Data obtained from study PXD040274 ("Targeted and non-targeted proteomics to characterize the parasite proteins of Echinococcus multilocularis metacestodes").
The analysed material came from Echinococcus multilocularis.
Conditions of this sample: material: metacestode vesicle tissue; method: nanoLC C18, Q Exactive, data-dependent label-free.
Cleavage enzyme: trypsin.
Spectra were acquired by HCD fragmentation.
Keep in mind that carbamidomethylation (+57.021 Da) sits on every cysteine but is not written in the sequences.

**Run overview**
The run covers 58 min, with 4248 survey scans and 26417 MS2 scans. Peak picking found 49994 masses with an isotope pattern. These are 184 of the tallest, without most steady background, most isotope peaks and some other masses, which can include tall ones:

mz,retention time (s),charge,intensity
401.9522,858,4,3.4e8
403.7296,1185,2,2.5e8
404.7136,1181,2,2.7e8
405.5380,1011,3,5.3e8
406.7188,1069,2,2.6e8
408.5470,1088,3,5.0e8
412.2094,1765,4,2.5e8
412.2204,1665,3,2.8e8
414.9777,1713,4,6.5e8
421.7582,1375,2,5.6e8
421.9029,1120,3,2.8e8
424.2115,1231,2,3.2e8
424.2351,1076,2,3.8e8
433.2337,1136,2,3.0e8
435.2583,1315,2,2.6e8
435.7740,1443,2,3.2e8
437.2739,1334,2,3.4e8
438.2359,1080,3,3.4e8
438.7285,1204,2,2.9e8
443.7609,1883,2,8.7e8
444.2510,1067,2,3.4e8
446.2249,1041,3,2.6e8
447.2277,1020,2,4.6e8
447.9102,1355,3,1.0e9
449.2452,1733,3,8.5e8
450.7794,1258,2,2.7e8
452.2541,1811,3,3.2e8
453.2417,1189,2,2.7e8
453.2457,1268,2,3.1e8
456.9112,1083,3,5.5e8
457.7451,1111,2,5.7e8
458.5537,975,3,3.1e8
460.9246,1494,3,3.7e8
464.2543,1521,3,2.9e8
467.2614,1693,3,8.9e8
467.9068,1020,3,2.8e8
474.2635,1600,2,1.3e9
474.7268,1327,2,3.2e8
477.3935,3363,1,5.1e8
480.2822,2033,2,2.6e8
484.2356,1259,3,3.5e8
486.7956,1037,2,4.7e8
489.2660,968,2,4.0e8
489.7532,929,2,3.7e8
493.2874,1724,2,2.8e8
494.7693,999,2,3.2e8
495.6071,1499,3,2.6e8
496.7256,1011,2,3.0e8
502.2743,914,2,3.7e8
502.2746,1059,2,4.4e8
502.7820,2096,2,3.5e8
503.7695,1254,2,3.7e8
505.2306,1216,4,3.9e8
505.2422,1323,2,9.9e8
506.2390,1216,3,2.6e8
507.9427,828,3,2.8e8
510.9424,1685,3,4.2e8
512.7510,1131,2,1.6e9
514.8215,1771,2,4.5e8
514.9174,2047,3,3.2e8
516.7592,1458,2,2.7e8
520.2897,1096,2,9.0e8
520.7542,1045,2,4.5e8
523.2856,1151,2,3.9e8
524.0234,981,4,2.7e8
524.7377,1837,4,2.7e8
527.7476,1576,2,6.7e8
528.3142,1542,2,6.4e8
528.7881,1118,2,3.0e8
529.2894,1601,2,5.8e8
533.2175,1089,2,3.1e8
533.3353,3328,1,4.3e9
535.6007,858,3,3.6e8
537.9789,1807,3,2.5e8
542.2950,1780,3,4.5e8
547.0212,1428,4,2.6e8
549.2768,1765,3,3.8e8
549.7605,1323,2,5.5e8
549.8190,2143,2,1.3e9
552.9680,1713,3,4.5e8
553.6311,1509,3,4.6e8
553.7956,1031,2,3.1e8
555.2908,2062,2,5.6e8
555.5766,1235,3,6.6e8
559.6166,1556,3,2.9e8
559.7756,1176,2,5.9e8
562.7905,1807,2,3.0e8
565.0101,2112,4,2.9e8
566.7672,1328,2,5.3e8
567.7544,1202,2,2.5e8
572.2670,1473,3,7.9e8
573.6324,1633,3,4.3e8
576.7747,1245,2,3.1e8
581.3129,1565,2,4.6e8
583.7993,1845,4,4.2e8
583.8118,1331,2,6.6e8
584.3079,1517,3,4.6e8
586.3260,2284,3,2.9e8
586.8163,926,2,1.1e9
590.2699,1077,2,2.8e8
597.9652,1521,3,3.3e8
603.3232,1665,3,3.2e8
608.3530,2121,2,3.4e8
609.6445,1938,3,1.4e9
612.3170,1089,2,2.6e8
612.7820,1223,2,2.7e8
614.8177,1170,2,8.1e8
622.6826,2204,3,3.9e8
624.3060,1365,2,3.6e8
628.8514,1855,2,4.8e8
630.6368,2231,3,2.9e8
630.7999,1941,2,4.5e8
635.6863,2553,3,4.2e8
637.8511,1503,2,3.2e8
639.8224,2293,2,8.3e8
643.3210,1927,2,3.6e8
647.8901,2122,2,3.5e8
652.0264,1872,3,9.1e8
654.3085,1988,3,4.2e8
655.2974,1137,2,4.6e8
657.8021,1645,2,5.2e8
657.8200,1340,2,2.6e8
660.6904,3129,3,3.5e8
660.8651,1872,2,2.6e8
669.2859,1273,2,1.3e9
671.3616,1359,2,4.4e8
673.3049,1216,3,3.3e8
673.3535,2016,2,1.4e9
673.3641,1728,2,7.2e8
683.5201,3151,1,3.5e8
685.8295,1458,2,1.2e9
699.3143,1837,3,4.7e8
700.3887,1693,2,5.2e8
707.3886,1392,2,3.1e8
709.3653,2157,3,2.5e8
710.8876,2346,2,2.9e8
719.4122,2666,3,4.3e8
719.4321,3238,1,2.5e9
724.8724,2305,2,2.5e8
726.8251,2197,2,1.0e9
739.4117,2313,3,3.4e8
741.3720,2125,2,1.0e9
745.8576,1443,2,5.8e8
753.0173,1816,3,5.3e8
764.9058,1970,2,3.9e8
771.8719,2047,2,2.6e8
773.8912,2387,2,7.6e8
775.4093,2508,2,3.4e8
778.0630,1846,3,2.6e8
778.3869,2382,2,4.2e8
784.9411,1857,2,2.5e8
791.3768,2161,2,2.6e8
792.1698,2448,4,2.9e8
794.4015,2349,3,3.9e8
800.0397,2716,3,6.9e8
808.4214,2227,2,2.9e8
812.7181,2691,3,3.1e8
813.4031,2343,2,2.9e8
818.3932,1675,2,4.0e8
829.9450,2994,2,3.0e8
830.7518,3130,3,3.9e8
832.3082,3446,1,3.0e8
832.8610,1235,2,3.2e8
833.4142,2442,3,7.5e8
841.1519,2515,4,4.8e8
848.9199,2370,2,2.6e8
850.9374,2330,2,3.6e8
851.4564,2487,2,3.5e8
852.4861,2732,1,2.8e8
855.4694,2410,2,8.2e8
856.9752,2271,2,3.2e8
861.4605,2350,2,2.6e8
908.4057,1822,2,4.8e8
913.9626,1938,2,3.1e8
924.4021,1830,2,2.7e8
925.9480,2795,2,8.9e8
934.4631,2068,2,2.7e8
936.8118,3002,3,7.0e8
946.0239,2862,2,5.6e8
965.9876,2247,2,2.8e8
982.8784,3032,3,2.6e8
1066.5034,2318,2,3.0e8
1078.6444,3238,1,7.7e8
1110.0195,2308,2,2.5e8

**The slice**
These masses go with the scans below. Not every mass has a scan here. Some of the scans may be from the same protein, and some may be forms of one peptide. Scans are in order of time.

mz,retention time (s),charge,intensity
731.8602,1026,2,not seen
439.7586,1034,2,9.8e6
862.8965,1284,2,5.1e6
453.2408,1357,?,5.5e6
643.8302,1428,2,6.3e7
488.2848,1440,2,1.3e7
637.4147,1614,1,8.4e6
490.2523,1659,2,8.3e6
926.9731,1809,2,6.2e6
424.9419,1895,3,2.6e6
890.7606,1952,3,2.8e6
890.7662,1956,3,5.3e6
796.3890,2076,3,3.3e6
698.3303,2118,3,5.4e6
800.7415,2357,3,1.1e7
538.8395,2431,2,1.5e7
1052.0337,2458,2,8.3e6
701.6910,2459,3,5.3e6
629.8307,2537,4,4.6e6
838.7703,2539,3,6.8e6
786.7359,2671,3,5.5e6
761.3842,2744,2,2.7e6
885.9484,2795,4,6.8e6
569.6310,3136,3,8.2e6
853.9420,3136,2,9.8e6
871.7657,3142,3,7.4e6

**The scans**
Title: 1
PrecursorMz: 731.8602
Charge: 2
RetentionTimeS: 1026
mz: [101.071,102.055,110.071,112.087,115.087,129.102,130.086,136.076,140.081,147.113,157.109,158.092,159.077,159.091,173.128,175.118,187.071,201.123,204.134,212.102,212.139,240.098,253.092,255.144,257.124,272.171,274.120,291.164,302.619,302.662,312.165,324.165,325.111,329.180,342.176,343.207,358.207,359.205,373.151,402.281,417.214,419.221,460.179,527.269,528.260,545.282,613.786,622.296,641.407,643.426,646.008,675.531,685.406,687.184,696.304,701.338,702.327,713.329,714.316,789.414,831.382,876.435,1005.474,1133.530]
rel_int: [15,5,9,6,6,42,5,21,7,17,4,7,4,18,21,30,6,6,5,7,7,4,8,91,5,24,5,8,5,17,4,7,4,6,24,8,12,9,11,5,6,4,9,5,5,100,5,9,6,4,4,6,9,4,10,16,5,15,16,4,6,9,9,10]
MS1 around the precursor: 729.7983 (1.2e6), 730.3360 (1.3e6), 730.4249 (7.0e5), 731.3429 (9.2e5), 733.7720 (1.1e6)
Interpreted peaks: y1+ (147.113) | y3+ (402.281) | y6+ (789.414) | y7+ (876.435) | y8+ (1005.474) | y9+ (1133.530) | b2+ (201.123) | b3+ (329.180) | y1-H2O+ (129.102) | y1-NH3+ (130.086) | y10-H2O++ (622.296) | a2+ (173.128) | immonium Q (101.071) | immonium E (102.055) | immonium R-NH3 (112.087)
Assignment: SLQQESEEEVRK selected as M+1
Reliability: good
Source protein: Serine/threonine protein phosphatase 2A regulatory subunit (EmuJ_000543500, A0A068Y086)

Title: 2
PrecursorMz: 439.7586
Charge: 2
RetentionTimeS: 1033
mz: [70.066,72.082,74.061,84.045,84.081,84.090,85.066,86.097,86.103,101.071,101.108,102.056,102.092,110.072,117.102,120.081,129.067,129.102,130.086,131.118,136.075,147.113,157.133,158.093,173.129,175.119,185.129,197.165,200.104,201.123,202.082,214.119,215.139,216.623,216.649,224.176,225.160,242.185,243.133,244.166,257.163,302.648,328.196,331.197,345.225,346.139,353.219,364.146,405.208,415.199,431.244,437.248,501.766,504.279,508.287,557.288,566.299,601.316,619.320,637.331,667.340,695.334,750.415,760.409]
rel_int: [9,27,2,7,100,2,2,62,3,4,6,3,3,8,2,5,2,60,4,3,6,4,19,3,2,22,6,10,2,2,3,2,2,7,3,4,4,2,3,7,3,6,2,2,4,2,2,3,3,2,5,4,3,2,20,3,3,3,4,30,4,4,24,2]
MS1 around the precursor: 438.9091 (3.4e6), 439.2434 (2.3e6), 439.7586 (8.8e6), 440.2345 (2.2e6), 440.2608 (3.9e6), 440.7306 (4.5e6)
Interpreted peaks: y1+ (175.119) | y3+ (345.225) | y4+ (508.287) | y5+ (637.331) | y6+ (750.415) | b2+ (242.185) | y1-NH3+ (158.093) | y2-NH3+ (257.163) | y3-NH3+ (328.196) | y5-H2O+ (619.320) | b2-H2O+ (224.176) | b2-NH3+ (225.160) | b3-H2O+ (353.219) | a1+ (101.108) | parent-NH3++ (431.244) | internal LE-CO (215.139) | internal LE (243.133) | immonium V (72.082) | immonium E-H2O (84.045) | immonium K-NH3 (84.081) | immonium L/I (86.097) | immonium E (102.056) | immonium Y (136.075)
Assignment: KLEYAVR
Reliability: firm
Source protein: alanine transaminase (EmuJ_000475400, A0A068Y5S3)

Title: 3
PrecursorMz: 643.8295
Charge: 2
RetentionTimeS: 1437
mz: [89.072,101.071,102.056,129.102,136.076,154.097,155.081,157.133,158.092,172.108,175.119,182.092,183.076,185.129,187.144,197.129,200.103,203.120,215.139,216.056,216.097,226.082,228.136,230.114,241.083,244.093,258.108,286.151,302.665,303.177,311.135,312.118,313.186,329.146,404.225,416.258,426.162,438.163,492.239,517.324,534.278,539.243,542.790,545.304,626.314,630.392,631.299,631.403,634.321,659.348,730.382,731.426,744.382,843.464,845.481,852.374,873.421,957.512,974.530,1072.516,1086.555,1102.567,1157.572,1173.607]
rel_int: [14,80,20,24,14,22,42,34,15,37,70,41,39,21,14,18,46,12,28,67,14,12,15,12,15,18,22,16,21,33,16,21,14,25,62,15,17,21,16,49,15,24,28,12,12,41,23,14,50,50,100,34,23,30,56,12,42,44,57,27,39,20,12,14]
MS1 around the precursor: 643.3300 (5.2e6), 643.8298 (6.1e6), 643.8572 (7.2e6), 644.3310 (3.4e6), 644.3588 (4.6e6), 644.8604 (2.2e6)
Interpreted peaks: y1+ (175.119) | y5+ (631.299) | y6+ (744.382) | y7+ (873.421) | y9+ (1072.516) | b2+ (215.139) | y1-NH3+ (158.092) | y8-H2O++ (492.239) | b2-H2O+ (197.129) | a2+ (187.144) | immonium Q (101.071) | immonium E (102.056)
Assignment: ITAQEINPNMR
Reliability: good
Source protein: alanine transaminase (EmuJ_000475400, A0A068Y5S3)
Apparently also in the isolation window: QAENLANELQR [z=2] - b2+ (200.103) | y2+ (303.177) | b3+ (329.146) | y4+ (545.304) | y5+ (659.348) | y6+ (730.382) | y7+ (843.464) | y8+ (957.512) | y9+ (1086.555)

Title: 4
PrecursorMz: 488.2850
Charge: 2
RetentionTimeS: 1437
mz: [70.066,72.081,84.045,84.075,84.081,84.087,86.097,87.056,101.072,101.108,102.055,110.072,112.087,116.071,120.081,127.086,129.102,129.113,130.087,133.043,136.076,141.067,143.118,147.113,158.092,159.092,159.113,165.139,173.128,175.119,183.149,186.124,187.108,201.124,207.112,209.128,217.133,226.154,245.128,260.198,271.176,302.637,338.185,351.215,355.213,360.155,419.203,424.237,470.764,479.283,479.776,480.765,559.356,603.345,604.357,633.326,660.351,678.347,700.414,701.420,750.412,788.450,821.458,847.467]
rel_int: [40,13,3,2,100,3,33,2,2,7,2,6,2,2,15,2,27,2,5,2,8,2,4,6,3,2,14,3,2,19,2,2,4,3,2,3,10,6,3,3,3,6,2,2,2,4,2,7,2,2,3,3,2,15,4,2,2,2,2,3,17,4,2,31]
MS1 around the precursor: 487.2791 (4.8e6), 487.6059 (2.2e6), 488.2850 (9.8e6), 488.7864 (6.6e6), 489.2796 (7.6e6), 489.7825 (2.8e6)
Interpreted peaks: y1+ (175.119) | y5+ (603.345) | y6+ (750.412) | y7+ (847.467) | y7++ (424.237) | b2+ (226.154) | y1-NH3+ (158.092) | y2-NH3+ (271.176) | b2-NH3+ (209.128) | b3-H2O+ (355.213) | a1+ (101.108) | parent-H2O++ (479.283) | parent-NH3++ (479.776) | internal SI-CO (173.128) | internal SI (201.124) | internal PF-CO (217.133) | internal PF (245.128) | internal PFD (360.155) | immonium P (70.066) | immonium K-NH3 (84.081) | immonium L/I (86.097) | immonium R-NH3 (112.087) | immonium F (120.081) | immonium R (129.113)
Assignment: KPFDSIIR
Reliability: firm
Source protein: alanine transaminase (EmuJ_000475400, A0A068Y5S3)

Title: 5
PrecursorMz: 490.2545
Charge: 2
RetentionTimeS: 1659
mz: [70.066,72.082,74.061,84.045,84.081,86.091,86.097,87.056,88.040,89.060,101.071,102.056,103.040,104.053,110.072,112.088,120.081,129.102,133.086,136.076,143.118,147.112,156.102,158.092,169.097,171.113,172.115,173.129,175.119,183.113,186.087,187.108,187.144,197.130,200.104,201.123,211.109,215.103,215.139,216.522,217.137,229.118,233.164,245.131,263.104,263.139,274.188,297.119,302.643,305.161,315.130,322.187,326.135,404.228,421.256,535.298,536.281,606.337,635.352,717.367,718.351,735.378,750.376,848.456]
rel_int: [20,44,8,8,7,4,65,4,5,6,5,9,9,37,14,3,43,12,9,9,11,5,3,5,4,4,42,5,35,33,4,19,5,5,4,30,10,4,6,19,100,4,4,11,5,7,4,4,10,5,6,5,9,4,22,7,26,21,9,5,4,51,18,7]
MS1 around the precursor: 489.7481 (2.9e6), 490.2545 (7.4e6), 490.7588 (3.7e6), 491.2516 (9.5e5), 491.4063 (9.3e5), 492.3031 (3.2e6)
Interpreted peaks: y1+ (175.119) | y2+ (322.187) | y3+ (421.256) | y4+ (535.298) | y5+ (606.337) | y6+ (735.378) | y7+ (848.456) | b2+ (245.131) | y1-NH3+ (158.092) | y2-NH3+ (305.161) | y3-NH3+ (404.228) | y6-H2O+ (717.367) | y6-NH3+ (718.351) | a2+ (217.137) | internal AN (186.087) | internal EAN-H2O (297.119) | internal EAN (315.130) | immonium V (72.082) | immonium E-H2O (84.045) | immonium L/I (86.097) | immonium N (87.056) | immonium E (102.056) | immonium M (104.053) | immonium R-NH3 (112.088) | immonium F (120.081)
Assignment: MIEANVFR
Reliability: firm
Source protein: Serine/threonine protein phosphatase 2A regulatory subunit (EmuJ_000543500, A0A068Y086)

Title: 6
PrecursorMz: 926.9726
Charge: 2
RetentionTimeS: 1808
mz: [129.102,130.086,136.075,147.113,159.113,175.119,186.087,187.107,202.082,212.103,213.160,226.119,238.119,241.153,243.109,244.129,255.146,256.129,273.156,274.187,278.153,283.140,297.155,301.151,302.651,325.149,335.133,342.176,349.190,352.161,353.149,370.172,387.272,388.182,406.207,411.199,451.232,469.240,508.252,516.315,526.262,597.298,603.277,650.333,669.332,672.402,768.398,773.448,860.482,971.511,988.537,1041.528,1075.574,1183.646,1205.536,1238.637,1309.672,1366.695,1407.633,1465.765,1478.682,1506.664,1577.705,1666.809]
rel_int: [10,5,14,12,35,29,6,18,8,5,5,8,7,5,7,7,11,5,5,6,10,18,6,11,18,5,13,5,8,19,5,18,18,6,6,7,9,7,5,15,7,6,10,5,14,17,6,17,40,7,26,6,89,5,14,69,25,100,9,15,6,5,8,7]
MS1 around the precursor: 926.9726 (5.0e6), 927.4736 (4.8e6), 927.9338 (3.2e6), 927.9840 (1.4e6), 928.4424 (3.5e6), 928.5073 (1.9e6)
Interpreted peaks: y1+ (175.119) | y2+ (274.187) | y3+ (387.272) | y4+ (516.315) | y6+ (672.402) | y7+ (773.448) | y8+ (860.482) | y9+ (988.537) | y10+ (1075.574) | y11+ (1238.637) | y12+ (1309.672) | y13+ (1366.695) | y14+ (1465.765) | b2+ (187.107) | b3+ (244.129) | b4+ (301.151) | b5+ (388.182) | y9-NH3+ (971.511) | b3-H2O+ (226.119) | b4-H2O+ (283.140) | b5-H2O+ (370.172) | b6-H2O+ (469.240) | b7-H2O+ (526.262) | b8-H2O+ (597.298) | a2+ (159.113) | a4+ (273.156) | internal GGS (202.082) | internal LV (213.160) | immonium Y (136.075)
Assignment: SVGGSVGAYSQSTGVELVR
Reliability: firm
Source protein: alanine transaminase (EmuJ_000475400, A0A068Y5S3)

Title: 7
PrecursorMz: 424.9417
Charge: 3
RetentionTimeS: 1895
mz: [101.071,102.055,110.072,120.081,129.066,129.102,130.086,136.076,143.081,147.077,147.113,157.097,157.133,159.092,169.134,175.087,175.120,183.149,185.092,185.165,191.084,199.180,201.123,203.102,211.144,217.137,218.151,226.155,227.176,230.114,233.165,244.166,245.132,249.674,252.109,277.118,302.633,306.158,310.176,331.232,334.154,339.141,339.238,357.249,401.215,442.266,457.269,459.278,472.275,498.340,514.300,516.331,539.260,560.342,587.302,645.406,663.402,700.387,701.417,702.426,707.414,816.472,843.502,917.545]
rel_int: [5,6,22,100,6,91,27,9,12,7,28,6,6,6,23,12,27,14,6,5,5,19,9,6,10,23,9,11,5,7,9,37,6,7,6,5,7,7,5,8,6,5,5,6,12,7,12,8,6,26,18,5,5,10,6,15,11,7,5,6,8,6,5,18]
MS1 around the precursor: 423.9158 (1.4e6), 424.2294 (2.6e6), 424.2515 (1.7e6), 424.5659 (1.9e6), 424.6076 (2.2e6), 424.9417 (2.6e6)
Interpreted peaks: y1+ (147.113) | y2+ (218.151) | y3+ (331.232) | y5+ (560.342) | y6+ (707.414) | y8+ (917.545) | y8++ (459.278) | b2+ (227.176) | y1-H2O+ (129.102) | y1-NH3+ (130.086) | y2-NH3+ (201.123) | y4-NH3+ (442.266) | b3-H2O++ (169.134) | a2+ (199.180) | internal IKP (339.238) | immonium Q (101.071) | immonium F (120.081)
Assignment: IIKPLFTQLAK selected as M+1
Reliability: firm
Source protein: Serine/threonine protein phosphatase 2A regulatory subunit (EmuJ_000543500, A0A068Y086)

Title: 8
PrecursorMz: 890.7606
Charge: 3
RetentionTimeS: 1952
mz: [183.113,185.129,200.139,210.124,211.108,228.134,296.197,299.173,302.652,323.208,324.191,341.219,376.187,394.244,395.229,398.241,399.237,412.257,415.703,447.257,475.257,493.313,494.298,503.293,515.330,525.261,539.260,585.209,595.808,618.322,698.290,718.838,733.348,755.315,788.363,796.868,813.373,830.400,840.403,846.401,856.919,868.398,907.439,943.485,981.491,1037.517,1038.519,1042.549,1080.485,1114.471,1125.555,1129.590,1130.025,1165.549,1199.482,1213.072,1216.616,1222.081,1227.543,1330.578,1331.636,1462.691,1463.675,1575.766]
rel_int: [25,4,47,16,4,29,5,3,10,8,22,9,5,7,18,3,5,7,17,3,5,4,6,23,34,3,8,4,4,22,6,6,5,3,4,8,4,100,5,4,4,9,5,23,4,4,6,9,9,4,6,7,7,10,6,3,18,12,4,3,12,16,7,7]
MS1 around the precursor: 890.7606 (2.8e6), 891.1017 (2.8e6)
Interpreted peaks: y4+ (503.293) | y5+ (618.322) | y6+ (733.348) | y7+ (830.400) | y7++ (415.703) | y8+ (943.485) | y9+ (1042.549) | y10+ (1129.590) | y11+ (1216.616) | y12+ (1331.636) | y13+ (1462.691) | y14+ (1575.766) | y15++ (856.919) | y16++ (907.439) | y19++ (1080.485) | y20++ (1130.025) | y21++ (1165.549) | y22++ (1222.081) | b2+ (228.134) | b3+ (341.219) | b4+ (412.257) | y7-NH3+ (813.373) | y22-H2O++ (1213.072) | b2-H2O+ (210.124) | b2-NH3+ (211.108) | b3-H2O+ (323.208) | b3-NH3+ (324.191) | b4-H2O+ (394.244) | b4-NH3+ (395.229) | b5-H2O+ (493.313) | b5-NH3+ (494.298) | b8-NH3+ (840.403) | b10-H2O++ (539.260) | b11-H2O++ (595.808) | b13-H2O++ (718.838) | a2+ (200.139) | internal IA (185.129)
Assignment: QVIAVACDTHLMDSSVIPDDAKER
Reliability: good
Source protein: alanine transaminase (EmuJ_000475400, A0A068Y5S3)

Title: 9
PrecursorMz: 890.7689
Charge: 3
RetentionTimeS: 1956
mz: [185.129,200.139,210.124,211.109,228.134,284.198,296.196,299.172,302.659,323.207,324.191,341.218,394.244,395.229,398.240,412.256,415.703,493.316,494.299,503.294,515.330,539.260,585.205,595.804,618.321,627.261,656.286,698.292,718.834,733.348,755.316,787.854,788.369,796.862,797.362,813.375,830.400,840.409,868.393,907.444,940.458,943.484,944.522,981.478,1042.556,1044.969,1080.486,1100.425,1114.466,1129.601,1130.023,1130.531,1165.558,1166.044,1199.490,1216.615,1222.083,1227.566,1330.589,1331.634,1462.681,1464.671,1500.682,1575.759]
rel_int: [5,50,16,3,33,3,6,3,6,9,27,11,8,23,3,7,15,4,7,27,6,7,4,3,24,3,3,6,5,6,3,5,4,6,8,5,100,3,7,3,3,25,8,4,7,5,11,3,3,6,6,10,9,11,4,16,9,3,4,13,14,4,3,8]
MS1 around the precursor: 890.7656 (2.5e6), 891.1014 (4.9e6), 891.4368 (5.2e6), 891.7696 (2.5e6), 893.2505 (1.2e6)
The same precursor as scan 8 and at about the same time. Recurring here: that scan's y11+, y12+, y13+, y14+, y16++, y19++, y20++ and y22++.
Interpreted peaks: y4+ (503.294) | y5+ (618.321) | y6+ (733.348) | y7+ (830.400) | y7++ (415.703) | y8+ (943.484) | y9+ (1042.556) | y11+ (1216.615) | y12+ (1331.634) | y13+ (1462.681) | y14+ (1575.759) | y16++ (907.444) | y18++ (1044.969) | y19++ (1080.486) | y20++ (1130.023) | y22++ (1222.083) | b2+ (228.134) | b3+ (341.218) | b4+ (412.256) | y7-NH3+ (813.375) | b2-H2O+ (210.124) | b2-NH3+ (211.109) | b3-H2O+ (323.207) | b3-NH3+ (324.191) | b4-H2O+ (394.244) | b4-NH3+ (395.229) | b5-H2O+ (493.316) | b5-NH3+ (494.299) | b9-H2O+ (940.458) | b10-H2O++ (539.260) | b11-H2O++ (595.804) | b13-H2O++ (718.834) | a2+ (200.139) | internal IA (185.129) | internal VIA (284.198) | internal PDDAKE (656.286) | y20++ isotope (1130.531)
Assignment: QVIAVACDTHLMDSSVIPDDAKER
Reliability: firm
Source protein: alanine transaminase (EmuJ_000475400, A0A068Y5S3)

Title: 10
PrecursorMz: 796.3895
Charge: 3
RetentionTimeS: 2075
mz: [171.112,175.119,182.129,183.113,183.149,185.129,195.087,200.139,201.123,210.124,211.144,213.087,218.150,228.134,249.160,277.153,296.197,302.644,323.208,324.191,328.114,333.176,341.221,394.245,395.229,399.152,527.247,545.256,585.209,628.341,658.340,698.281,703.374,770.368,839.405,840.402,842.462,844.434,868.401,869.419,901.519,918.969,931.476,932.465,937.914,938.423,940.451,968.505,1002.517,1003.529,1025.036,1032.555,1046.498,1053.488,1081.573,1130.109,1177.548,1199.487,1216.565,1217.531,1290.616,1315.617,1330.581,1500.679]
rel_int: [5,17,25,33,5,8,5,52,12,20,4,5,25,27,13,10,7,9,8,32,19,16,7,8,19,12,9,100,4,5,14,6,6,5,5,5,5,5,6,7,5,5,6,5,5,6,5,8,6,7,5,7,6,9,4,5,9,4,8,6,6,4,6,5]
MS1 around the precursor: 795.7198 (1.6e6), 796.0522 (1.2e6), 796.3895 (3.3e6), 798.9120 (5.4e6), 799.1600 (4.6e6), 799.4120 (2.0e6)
Interpreted peaks: y2+ (218.150) | y3+ (333.176) | y5+ (545.256) | y6+ (658.340) | y8+ (844.434) | y9+ (931.476) | y10+ (1046.498) | y11+ (1177.548) | y12+ (1290.616) | y17++ (937.914) | b2+ (228.134) | b3+ (341.221) | y2-NH3+ (201.123) | y5-H2O+ (527.247) | b2-H2O+ (210.124) | b3-H2O+ (323.208) | b3-NH3+ (324.191) | b4-H2O+ (394.245) | b4-NH3+ (395.229) | b8-H2O+ (839.405) | b8-NH3+ (840.402) | b9-H2O+ (940.451) | a2+ (200.139) | internal AV (171.112) | internal IP-CO (183.149) | internal IA (185.129) | internal IP (211.144) | internal PD (213.087) | internal PDD (328.114) | internal PDDA (399.152) | y17++ isotope (938.423)
Assignment: QVIAVACDTHLMDSSVIPDDAK selected as M+2
Reliability: firm
Source protein: alanine transaminase (EmuJ_000475400, A0A068Y5S3)

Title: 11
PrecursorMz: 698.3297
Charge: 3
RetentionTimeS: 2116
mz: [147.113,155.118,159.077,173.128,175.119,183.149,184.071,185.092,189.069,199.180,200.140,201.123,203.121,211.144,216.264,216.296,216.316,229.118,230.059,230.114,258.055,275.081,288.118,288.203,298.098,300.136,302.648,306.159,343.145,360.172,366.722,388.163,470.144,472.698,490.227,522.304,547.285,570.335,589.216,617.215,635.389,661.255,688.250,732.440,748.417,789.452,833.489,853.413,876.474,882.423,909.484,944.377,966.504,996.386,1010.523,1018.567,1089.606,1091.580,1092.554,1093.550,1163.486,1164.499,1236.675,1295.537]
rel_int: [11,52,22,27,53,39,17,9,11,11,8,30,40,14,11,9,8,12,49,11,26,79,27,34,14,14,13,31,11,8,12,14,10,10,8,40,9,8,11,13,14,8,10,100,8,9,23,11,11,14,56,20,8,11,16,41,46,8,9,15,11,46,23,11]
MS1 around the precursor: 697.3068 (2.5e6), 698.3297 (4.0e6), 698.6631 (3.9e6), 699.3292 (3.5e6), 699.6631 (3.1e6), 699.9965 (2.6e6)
Interpreted peaks: y1+ (175.119) | y2+ (288.203) | y4+ (522.304) | y5+ (635.389) | y6+ (732.440) | y6++ (366.722) | y7+ (833.489) | y9+ (1018.567) | y10+ (1089.606) | y11+ (1236.675) | y15++ (853.413) | b2+ (275.081) | b3+ (388.163) | b2-NH3+ (258.055) | a3+ (360.172) | internal GDCH (470.144)
Assignment: CNIGDCHFAGQTPISFIR
Reliability: firm
Source protein: alanine transaminase (EmuJ_000475400, A0A068Y5S3)

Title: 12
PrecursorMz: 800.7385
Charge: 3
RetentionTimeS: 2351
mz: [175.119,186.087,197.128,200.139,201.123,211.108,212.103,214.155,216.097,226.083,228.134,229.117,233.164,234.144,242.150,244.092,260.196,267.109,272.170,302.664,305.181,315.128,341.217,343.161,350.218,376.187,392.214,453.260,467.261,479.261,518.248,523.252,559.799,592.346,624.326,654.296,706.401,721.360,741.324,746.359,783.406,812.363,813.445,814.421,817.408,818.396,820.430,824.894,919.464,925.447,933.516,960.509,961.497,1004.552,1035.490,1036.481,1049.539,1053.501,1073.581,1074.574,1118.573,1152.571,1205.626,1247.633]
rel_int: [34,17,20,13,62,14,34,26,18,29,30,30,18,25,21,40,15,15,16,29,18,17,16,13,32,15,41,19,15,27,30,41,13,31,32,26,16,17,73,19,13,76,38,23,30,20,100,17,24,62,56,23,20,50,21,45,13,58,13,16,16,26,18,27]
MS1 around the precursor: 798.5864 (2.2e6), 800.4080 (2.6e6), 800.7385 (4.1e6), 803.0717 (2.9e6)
Interpreted peaks: y2+ (234.144) | y3+ (305.181) | y4+ (392.214) | y5+ (523.252) | y6+ (654.296) | y7+ (741.324) | y8+ (812.363) | y9+ (925.447) | y10+ (1053.501) | y11+ (1152.571) | b3+ (350.218) | b4+ (479.261) | b5+ (592.346) | b8+ (820.430) | b9+ (933.516) | b9++ (467.261) | b10+ (1004.552) | b11++ (559.799) | b12+ (1247.633) | b12++ (624.326) | y10-H2O+ (1035.490) | y10-NH3+ (1036.481) | y10-H2O++ (518.248) | internal AN (186.087) | internal NI-CO (200.139) | internal EV-CO (201.123) | internal EV-H2O (211.108) | internal QL-CO (214.155) | internal NE-CO (216.097) | internal NE-H2O (226.083) | internal NI (228.134) | internal EV (229.117) | internal QL (242.150) | internal NE (244.092) | internal HE (267.109) | internal ANE (315.128) | internal VQL (341.217) | internal NEV (343.161)
Assignment: VLHELGGNIANEVQLASMMSASK selected as M+1
Reliability: firm
Source protein: alanine transaminase (EmuJ_000475400, A0A068Y5S3)

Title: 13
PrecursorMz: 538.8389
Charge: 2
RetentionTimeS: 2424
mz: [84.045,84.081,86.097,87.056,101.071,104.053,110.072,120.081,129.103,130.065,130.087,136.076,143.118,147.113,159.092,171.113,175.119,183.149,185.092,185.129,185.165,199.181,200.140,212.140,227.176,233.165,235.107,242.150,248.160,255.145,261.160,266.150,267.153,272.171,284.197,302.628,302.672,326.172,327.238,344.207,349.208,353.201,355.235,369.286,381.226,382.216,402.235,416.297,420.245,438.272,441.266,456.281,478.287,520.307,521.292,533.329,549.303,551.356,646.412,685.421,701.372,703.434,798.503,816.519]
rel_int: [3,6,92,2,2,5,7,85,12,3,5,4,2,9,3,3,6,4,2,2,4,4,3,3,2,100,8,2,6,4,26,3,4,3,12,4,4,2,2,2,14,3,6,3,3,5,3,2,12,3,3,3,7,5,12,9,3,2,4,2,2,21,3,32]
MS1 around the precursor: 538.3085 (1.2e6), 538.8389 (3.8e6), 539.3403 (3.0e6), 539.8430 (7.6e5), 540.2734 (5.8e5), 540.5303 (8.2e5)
Interpreted peaks: y1+ (147.113) | y2+ (248.160) | y3+ (349.208) | y4+ (420.245) | y5+ (533.329) | y6+ (646.412) | y7+ (703.434) | y8+ (816.519) | b2+ (261.160) | y1-H2O+ (129.103) | y1-NH3+ (130.087) | y4-H2O+ (402.235) | y7-H2O+ (685.421) | y8-H2O+ (798.503) | a2+ (233.165) | internal LG-CO (143.118) | internal LG (171.113) | internal LA (185.129) | internal IL-CO (199.181) | internal IL (227.176) | internal ILG (284.197) | internal GLLA (355.235) | immonium K-NH3 (84.081) | immonium L/I (86.097) | immonium F (120.081)
Assignment: FILGLLATTK
Reliability: firm
Source protein: alanine transaminase (EmuJ_000475400, A0A068Y5S3)

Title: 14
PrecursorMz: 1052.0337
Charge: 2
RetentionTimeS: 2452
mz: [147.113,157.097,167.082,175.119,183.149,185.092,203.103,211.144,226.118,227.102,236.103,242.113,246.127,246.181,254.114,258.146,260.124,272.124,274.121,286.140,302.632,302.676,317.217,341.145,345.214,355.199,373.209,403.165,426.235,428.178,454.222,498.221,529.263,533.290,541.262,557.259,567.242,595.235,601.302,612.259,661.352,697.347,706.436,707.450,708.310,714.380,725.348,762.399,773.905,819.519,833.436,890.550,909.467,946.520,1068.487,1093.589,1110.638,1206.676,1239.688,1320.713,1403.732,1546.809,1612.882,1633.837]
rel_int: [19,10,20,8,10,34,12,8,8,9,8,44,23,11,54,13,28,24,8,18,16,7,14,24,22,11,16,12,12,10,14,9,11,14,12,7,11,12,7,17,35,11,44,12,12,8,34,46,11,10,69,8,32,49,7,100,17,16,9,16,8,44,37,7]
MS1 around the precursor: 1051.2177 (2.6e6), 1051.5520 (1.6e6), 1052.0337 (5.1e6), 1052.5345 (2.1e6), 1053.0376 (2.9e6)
Interpreted peaks: y1+ (147.113) | y2+ (246.181) | y3+ (317.217) | y5+ (533.290) | y7+ (661.352) | y8+ (762.399) | y9+ (833.436) | y10+ (946.520) | y11+ (1093.589) | y12+ (1206.676) | y13+ (1320.713) | y15+ (1546.809) | y15++ (773.905) | y16+ (1633.837) | y18++ (909.467) | b3+ (286.140) | b6+ (557.259) | a3+ (258.146) | a6+ (529.263) | internal PS-CO (157.097) | internal PS-H2O (167.082) | internal IP-CO (183.149) | internal PS (185.092) | internal IP (211.144) | internal PE (227.102) | internal PSS-H2O (254.114) | internal PSS (272.124) | internal PEN (341.145) | internal GIPS (355.199) | internal SPEN (428.178) | internal PSSPE (498.221) | internal PENIF (601.302) | internal PSSPEN (612.259) | internal PENIFL (714.380)
Assignment: DGIPSSPENIFLATGASEAVK
Reliability: firm
Source protein: alanine transaminase (EmuJ_000475400, A0A068Y5S3)

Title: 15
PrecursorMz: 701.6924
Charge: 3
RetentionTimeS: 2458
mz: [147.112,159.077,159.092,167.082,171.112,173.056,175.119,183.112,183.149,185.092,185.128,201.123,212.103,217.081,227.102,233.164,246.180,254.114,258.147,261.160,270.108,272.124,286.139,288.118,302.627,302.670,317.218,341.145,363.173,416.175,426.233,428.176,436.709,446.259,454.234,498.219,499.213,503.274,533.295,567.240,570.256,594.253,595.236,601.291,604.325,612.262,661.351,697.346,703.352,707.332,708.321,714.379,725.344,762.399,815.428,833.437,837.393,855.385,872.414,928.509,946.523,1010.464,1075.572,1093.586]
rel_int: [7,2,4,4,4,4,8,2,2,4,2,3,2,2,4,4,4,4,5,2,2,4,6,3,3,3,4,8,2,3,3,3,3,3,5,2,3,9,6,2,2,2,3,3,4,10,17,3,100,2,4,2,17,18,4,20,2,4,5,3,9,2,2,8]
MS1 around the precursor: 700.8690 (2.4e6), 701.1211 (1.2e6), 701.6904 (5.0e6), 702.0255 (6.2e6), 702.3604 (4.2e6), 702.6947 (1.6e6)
Same neutral mass as scan 14, at another charge and at about the same time. The peaks in common include that scan's y2+, y3+, y5+, y7+, y8+, y9+, y10+ and y11+.
Interpreted peaks: y1+ (147.112) | y2+ (246.180) | y3+ (317.218) | y4+ (446.259) | y5+ (533.295) | y6+ (604.325) | y6++ (302.670) | y7+ (661.351) | y8+ (762.399) | y9+ (833.437) | y10+ (946.523) | y11+ (1093.586) | b2+ (173.056) | b3+ (286.139) | b10+ (1010.464) | y9-H2O+ (815.428) | y10-H2O+ (928.509) | y11-H2O+ (1075.572) | a3+ (258.147) | internal PSS-H2O (254.114) | internal ASE-H2O (270.108) | internal PSS (272.124) | internal ASE (288.118) | internal PEN (341.145) | internal SPEN (428.176) | internal PSSPE (498.219) | internal PSSPEN (612.262) | internal PENIFL (714.379)
Assignment: DGIPSSPENIFLATGASEAVK
Reliability: firm
Source protein: alanine transaminase (EmuJ_000475400, A0A068Y5S3)

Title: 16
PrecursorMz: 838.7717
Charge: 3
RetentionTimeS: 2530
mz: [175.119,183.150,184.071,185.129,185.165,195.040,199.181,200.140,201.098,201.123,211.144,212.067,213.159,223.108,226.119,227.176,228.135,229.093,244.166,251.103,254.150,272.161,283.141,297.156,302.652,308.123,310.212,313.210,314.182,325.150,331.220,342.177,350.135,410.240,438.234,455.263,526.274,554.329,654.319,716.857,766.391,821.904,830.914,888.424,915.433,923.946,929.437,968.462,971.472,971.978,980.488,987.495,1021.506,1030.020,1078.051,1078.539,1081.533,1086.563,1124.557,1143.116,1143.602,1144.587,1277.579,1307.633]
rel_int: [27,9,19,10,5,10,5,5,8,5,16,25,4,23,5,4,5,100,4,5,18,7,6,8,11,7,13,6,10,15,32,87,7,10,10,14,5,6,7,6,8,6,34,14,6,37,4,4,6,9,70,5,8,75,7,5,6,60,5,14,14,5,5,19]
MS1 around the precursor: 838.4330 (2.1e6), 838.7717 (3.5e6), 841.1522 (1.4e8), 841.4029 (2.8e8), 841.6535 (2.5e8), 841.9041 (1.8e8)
Interpreted peaks: y1+ (175.119) | y2+ (331.220) | y11++ (716.857) | y12++ (766.391) | y13++ (830.914) | y14++ (888.424) | y15++ (923.946) | y16++ (980.488) | y17++ (1030.020) | y18++ (1086.563) | b2+ (229.093) | b3+ (342.177) | b4+ (455.263) | b5+ (554.329) | y2-H2O+ (313.210) | y4-NH3+ (526.274) | y8-NH3+ (987.495) | y9-NH3+ (1124.557) | y13-H2O++ (821.904) | y15-NH3++ (915.433) | y16-NH3++ (971.978) | y17-NH3++ (1021.506) | y18-NH3++ (1078.051) | b2-NH3+ (212.067) | b3-NH3+ (325.150) | b4-NH3+ (438.234) | a2+ (201.098) | a3+ (314.182) | internal LA (185.129) | internal LV-CO (185.165) | internal LL-CO (199.181) | internal NL-CO (200.140) | internal LV (213.159) | internal LL (227.176) | internal NL (228.135)
Assignment: NNLLVLADEVYQHNIYAPDRR selected as M+1
Reliability: firm
Source protein: alanine transaminase (EmuJ_000475400, A0A068Y5S3)

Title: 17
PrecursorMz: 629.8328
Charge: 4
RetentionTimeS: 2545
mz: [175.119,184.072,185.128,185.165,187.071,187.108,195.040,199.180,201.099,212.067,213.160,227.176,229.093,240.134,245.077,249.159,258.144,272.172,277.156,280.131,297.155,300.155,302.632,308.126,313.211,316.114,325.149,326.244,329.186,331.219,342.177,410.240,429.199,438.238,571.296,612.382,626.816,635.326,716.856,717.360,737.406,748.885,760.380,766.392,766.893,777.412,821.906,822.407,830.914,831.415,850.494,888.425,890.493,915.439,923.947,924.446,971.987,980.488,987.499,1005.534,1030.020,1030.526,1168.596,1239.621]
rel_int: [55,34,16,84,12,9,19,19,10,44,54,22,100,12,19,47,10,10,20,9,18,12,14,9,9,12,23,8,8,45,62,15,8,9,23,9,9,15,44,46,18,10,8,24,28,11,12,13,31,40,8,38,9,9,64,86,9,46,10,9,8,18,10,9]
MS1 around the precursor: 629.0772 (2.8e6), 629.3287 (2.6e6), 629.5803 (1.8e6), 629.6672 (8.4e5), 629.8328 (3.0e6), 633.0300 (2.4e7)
Interpreted peaks: y1+ (175.119) | y2+ (331.219) | y7+ (890.493) | y9++ (571.296) | y10++ (635.326) | y11++ (716.856) | y12++ (766.392) | y13++ (830.914) | y14++ (888.425) | y15++ (923.947) | y16++ (980.488) | y17++ (1030.020) | b2+ (229.093) | b3+ (342.177) | y2-H2O+ (313.211) | y6-NH3+ (760.380) | y8-NH3+ (987.499) | y10-NH3++ (626.816) | y13-H2O++ (821.906) | y13-NH3++ (822.407) | y15-NH3++ (915.439) | b2-NH3+ (212.067) | b3-NH3+ (325.149) | b4-NH3+ (438.238) | a2+ (201.099) | internal LA (185.128) | internal LV-CO (185.165) | internal AD (187.071) | internal LL-CO (199.180) | internal LV (213.160) | internal LL (227.176) | internal DE (245.077) | internal IY-CO (249.159) | internal IY (277.156) | internal LAD (300.155) | internal ADE (316.114) | internal LLV (326.244) | internal LADE (429.199) | y11++ isotope (717.360) | y12++ isotope (766.893) | y13++ isotope (831.415) | y15++ isotope (924.446) | y17++ isotope (1030.526)
Assignment: NNLLVLADEVYQHNIYAPDRR selected as M+3
Reliability: firm
Source protein: alanine transaminase (EmuJ_000475400, A0A068Y5S3)

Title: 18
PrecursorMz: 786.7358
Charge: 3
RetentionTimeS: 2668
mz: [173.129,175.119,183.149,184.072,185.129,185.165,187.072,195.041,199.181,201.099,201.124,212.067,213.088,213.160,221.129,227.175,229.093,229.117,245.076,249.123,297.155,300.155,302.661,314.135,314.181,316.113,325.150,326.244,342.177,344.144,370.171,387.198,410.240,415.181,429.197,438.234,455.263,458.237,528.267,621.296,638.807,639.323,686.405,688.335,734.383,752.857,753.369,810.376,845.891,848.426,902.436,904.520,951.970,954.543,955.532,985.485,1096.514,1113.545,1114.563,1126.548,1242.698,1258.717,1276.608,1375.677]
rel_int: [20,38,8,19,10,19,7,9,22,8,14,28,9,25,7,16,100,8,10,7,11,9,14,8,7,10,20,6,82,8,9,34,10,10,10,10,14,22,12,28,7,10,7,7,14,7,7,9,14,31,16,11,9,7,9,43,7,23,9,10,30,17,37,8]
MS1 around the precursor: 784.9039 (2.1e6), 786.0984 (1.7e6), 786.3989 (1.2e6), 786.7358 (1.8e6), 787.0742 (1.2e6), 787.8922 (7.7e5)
Interpreted peaks: y1+ (175.119) | y3+ (387.198) | y4+ (458.237) | y5+ (621.296) | y6+ (734.383) | y7+ (848.426) | y8+ (985.485) | y9+ (1113.545) | y10+ (1276.608) | y10++ (638.807) | y11+ (1375.677) | y11++ (688.335) | y12++ (752.857) | y13++ (810.376) | y14++ (845.891) | y15++ (902.436) | y16++ (951.970) | b2+ (229.093) | b3+ (342.177) | b4+ (455.263) | y3-NH3+ (370.171) | y9-NH3+ (1096.514) | b2-NH3+ (212.067) | b3-NH3+ (325.150) | b4-NH3+ (438.234) | a2+ (201.099) | a3+ (314.181) | internal LA (185.129) | internal LV-CO (185.165) | internal AD (187.072) | internal LL-CO (199.181) | internal EV-CO (201.124) | internal PD (213.088) | internal LV (213.160) | internal LL (227.175) | internal EV (229.117) | internal DE (245.076) | internal LAD (300.155) | internal ADE (316.113) | internal LLV (326.244) | internal DEV (344.144) | internal ADEV (415.181) | internal LADE (429.197)
Assignment: NNLLVLADEVYQHNIYAPDR selected as M+1
Reliability: firm
Source protein: alanine transaminase (EmuJ_000475400, A0A068Y5S3)

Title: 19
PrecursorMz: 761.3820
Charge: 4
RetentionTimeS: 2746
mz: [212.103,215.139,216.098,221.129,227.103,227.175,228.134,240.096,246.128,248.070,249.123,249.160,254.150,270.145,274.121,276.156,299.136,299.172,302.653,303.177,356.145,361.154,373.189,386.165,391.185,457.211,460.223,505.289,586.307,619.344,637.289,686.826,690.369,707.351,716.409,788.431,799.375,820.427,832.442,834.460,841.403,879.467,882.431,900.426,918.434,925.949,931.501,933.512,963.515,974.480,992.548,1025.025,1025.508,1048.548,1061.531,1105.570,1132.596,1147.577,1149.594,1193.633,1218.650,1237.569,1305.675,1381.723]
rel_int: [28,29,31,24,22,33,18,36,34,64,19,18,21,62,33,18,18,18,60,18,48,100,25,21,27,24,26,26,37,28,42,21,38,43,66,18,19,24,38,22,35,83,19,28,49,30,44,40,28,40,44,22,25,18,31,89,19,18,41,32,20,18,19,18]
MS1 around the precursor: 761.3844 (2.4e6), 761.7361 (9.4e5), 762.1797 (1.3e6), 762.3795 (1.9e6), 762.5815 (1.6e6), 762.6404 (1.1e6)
Interpreted peaks: y2+ (303.177) | y8+ (963.515) | y13++ (788.431) | y18++ (1025.025) | y20++ (1132.596) | b26++ (1305.675) | y5-H2O+ (690.369) | y7-H2O+ (832.442) | y9-NH3+ (1061.531)
Assignment: SVGGSVGAYSQSTGVELVREDIAAYIEQR selected as M+1
Reliability: speculative
Other candidates: SVGGSVGAYSQ(deam)STGVELVREDIAAYIEQR - speculative
Source protein: alanine transaminase (EmuJ_000475400, A0A068Y5S3), if the peptide is right

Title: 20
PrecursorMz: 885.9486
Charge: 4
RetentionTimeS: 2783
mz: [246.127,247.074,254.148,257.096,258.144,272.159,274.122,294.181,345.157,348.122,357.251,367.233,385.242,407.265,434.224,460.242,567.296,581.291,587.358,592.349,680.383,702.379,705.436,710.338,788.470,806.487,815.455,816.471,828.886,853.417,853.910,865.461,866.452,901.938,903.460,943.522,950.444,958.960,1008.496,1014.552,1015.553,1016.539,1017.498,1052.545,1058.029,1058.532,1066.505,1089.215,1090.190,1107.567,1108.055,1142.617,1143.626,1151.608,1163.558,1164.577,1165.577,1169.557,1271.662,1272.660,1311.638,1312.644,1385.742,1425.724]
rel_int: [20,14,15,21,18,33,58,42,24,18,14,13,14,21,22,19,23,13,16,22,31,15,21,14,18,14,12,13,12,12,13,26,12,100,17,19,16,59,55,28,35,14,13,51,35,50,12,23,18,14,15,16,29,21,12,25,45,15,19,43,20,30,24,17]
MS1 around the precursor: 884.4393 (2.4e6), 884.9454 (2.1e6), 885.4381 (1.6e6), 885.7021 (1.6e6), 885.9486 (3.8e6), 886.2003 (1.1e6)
Interpreted peaks: y4+ (434.224) | y5+ (581.291) | y10+ (1169.557) | y15++ (853.417) | y16++ (901.938) | y17++ (958.960) | y18++ (1008.496) | y19++ (1058.029) | y20++ (1107.567) | y30+++ (1089.215) | b2+ (274.122) | b5+ (567.296) | b6+ (680.383) | b8+ (865.461) | y2-H2O+ (258.144) | y17-NH3++ (950.444) | a2+ (246.127) | internal PPV (294.181) | internal TMD (348.122) | internal PVLG (367.233) | internal PPVL (407.265) | internal PPVLGQ (592.349) | y19++ isotope (1058.532)
Assignment: LCPPVLGQLTMDVVVNPPRPGEPSFEQFSAEK selected as M+2
Reliability: good
Source protein: alanine transaminase (EmuJ_000475400, A0A068Y5S3)

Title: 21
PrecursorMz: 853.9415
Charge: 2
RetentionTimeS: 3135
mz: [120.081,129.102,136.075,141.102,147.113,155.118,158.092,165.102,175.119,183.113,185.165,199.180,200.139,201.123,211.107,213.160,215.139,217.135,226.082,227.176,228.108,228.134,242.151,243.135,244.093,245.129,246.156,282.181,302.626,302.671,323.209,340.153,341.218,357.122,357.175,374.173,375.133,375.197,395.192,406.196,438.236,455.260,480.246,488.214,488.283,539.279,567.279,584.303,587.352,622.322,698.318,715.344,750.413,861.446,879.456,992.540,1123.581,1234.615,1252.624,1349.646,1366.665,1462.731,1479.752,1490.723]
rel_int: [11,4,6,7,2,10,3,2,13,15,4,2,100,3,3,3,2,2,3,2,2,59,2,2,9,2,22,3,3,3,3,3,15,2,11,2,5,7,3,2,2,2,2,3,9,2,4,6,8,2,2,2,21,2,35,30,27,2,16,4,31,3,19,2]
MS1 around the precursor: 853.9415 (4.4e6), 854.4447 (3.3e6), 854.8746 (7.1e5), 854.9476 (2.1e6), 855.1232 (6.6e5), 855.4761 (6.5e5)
Interpreted peaks: y1+ (175.119) | y2+ (246.156) | y3+ (375.197) | y4+ (488.283) | y5+ (587.352) | y6+ (750.413) | y7+ (879.456) | y8+ (992.540) | y9+ (1123.581) | y10+ (1252.624) | y11+ (1366.665) | y12+ (1479.752) | b2+ (228.134) | b3+ (341.218) | b4+ (455.260) | b5+ (584.303) | b6+ (715.344) | y1-NH3+ (158.092) | y7-H2O+ (861.446) | y10-H2O+ (1234.615) | y11-NH3+ (1349.646) | y12-NH3+ (1462.731) | b2-NH3+ (211.107) | b3-H2O+ (323.209) | b4-NH3+ (438.236) | b5-NH3+ (567.279) | b6-NH3+ (698.318) | a2+ (200.139) | internal VL-CO (185.165) | internal IL-CO (199.180) | internal VL (213.160) | internal IE-CO (215.139) | internal NE-H2O (226.082) | internal IL (227.176) | internal IE (243.135) | internal NE (244.093) | internal NEM-H2O (357.122) | internal LNE (357.175) | internal EMI (374.173) | internal NEM (375.133) | internal IEY (406.196) | internal LNEM (488.214) | immonium Y (136.075)
Assignment: NILNEMIEYVLEAR
Reliability: firm
Source protein: Serine/threonine protein phosphatase 2A regulatory subunit (EmuJ_000543500, A0A068Y086)

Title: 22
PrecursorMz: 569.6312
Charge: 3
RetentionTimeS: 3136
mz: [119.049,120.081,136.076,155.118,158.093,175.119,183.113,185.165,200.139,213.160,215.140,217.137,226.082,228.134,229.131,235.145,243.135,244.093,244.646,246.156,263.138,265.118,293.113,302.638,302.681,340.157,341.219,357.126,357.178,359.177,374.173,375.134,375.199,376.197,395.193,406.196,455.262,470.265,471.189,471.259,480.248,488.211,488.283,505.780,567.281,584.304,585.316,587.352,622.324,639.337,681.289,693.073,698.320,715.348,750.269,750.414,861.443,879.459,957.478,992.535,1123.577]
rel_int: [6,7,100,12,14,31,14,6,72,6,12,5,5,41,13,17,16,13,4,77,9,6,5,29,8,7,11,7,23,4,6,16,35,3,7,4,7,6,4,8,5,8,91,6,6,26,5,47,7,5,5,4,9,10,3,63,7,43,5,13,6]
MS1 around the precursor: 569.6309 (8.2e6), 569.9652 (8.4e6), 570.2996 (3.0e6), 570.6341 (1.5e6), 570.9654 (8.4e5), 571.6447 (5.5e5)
The same neutral mass as scan 21, in a different charge state and at about the same time. Recurring here: scan 21's y2+, y3+, y4+, y5+, y6+, y7+, y8+ and y9+.
Interpreted peaks: y1+ (175.119) | y2+ (246.156) | y3+ (375.199) | y4+ (488.283) | y4++ (244.646) | y5+ (587.352) | y6+ (750.414) | y7+ (879.459) | y8+ (992.535) | y9+ (1123.577) | b2+ (228.134) | b3+ (341.219) | b4+ (455.262) | b5+ (584.304) | b6+ (715.348) | b8+ (957.478) | y1-NH3+ (158.093) | y2-NH3+ (229.131) | y4-NH3+ (471.259) | y7-H2O+ (861.443) | b5-NH3+ (567.281) | b6-NH3+ (698.320) | a2+ (200.139) | internal VL-CO (185.165) | internal VL (213.160) | internal IE-CO (215.140) | internal NE-H2O (226.082) | internal YV-CO (235.145) | internal IE (243.135) | internal NE (244.093) | internal YV (263.138) | internal EY-CO (265.118) | internal EY (293.113) | internal LNE (357.178) | internal EMI (374.173) | internal NEM (375.134) | internal IEY (406.196) | immonium Y (136.076)
Assignment: NILNEMIEYVLEAR
Reliability: firm
Source protein: Serine/threonine protein phosphatase 2A regulatory subunit (EmuJ_000543500, A0A068Y086)

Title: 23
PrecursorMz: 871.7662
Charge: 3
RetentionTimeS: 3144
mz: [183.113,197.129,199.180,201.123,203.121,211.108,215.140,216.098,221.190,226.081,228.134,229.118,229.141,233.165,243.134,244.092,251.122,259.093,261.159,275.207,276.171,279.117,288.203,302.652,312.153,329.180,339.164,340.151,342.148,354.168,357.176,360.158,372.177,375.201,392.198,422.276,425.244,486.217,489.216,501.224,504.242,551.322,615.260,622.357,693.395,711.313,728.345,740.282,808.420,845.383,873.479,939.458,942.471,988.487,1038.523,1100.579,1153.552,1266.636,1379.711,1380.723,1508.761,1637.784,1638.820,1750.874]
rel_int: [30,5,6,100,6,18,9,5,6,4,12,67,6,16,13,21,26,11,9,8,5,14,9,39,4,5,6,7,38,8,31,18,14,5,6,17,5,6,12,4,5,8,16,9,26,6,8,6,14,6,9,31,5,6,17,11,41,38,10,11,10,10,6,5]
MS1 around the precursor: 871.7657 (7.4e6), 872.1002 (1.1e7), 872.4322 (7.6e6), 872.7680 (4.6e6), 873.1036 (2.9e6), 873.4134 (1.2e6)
Interpreted peaks: y2+ (275.207) | y3+ (422.276) | y4+ (551.322) | y5+ (622.357) | y6+ (693.395) | y7+ (808.420) | y8+ (939.458) | y9+ (1038.523) | y10+ (1153.552) | y11+ (1266.636) | y12+ (1379.711) | y13+ (1508.761) | y14+ (1637.784) | y15+ (1750.874) | b2+ (229.118) | b3+ (360.158) | y17-H2O++ (988.487) | b2-H2O+ (211.108) | b3-H2O+ (342.148) | b4-H2O+ (489.216) | b7-H2O+ (845.383) | a2+ (201.123) | internal EL-CO (215.140) | internal NE-CO (216.098) | internal NE-H2O (226.081) | internal LN (228.134) | internal FL-CO (233.165) | internal EL (243.134) | internal NE (244.092) | internal MF-CO (251.122) | internal EE (259.093) | internal FL (261.159) | internal FK (276.171) | internal MF (279.117) | internal LNE-H2O (339.164) | internal ELE-H2O (354.168) | internal LNE (357.176) | internal ELE (372.177) | internal FLN (375.201) | internal MFL (392.198) | internal NELE (486.217) | internal FLNE (504.242) | y12+ isotope (1380.723)
Assignment: EVMFLNELEEILDVMDAAEFKK
Reliability: firm
Source protein: Serine/threonine protein phosphatase 2A regulatory subunit (EmuJ_000543500, A0A068Y086)

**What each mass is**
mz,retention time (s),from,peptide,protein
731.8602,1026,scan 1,SLQQESEEEVRK selected as M+1,Serine/threonine protein phosphatase 2A regulatory subunit (A0A068Y086)
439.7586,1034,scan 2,KLEYAVR,alanine transaminase (A0A068Y5S3)
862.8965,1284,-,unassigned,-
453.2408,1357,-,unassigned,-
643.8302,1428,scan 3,ITAQEINPNMR,alanine transaminase (A0A068Y5S3)
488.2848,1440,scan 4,KPFDSIIR,alanine transaminase (A0A068Y5S3)
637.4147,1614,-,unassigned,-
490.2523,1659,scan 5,MIEANVFR,Serine/threonine protein phosphatase 2A regulatory subunit (A0A068Y086)
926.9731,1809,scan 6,SVGGSVGAYSQSTGVELVR,alanine transaminase (A0A068Y5S3)
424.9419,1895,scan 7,IIKPLFTQLAK selected as M+1,Serine/threonine protein phosphatase 2A regulatory subunit (A0A068Y086)
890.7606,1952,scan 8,QVIAVACDTHLMDSSVIPDDAKER,alanine transaminase (A0A068Y5S3)
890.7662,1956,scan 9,QVIAVACDTHLMDSSVIPDDAKER,alanine transaminase (A0A068Y5S3)
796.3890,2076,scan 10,QVIAVACDTHLMDSSVIPDDAK selected as M+2,alanine transaminase (A0A068Y5S3)
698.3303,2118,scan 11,CNIGDCHFAGQTPISFIR,alanine transaminase (A0A068Y5S3)
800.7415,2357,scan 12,VLHELGGNIANEVQLASMMSASK selected as M+1,alanine transaminase (A0A068Y5S3)
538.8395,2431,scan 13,FILGLLATTK,alanine transaminase (A0A068Y5S3)
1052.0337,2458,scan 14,DGIPSSPENIFLATGASEAVK,alanine transaminase (A0A068Y5S3)
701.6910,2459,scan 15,DGIPSSPENIFLATGASEAVK,alanine transaminase (A0A068Y5S3)
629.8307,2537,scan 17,NNLLVLADEVYQHNIYAPDRR selected as M+3,alanine transaminase (A0A068Y5S3)
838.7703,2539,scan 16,NNLLVLADEVYQHNIYAPDRR selected as M+1,alanine transaminase (A0A068Y5S3)
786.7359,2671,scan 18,NNLLVLADEVYQHNIYAPDR selected as M+1,alanine transaminase (A0A068Y5S3)
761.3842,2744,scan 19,SVGGSVGAYSQSTGVELVREDIAAYIEQR selected as M+1 (only a guess),"alanine transaminase (A0A068Y5S3), if the peptide is right"
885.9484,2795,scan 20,LCPPVLGQLTMDVVVNPPRPGEPSFEQFSAEK selected as M+2,alanine transaminase (A0A068Y5S3)
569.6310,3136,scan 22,NILNEMIEYVLEAR,Serine/threonine protein phosphatase 2A regulatory subunit (A0A068Y086)
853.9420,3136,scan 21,NILNEMIEYVLEAR,Serine/threonine protein phosphatase 2A regulatory subunit (A0A068Y086)
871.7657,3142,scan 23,EVMFLNELEEILDVMDAAEFKK,Serine/threonine protein phosphatase 2A regulatory subunit (A0A068Y086)

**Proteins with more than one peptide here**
- Scans 1, 5, 7, 21, 22 and 23: 5 peptides of Serine/threonine protein phosphatase 2A regulatory subunit (EmuJ_000543500, A0A068Y086). These scans cover residues 120-133, 166-173, 369-401 and 591-602 of its 660 residues.
- Scans 2, 3, 4, 6, 8, 9, 10, 11, 12, 13, 14, 15, 16, 17, 18 and 20: 13 peptides of alanine transaminase (EmuJ_000475400, A0A068Y5S3). These scans cover residues 29-46, 66-115, 122-140, 151-181, 272-292, 299-321 and 355-386 of its 539 residues. Scan 19 may belong here too.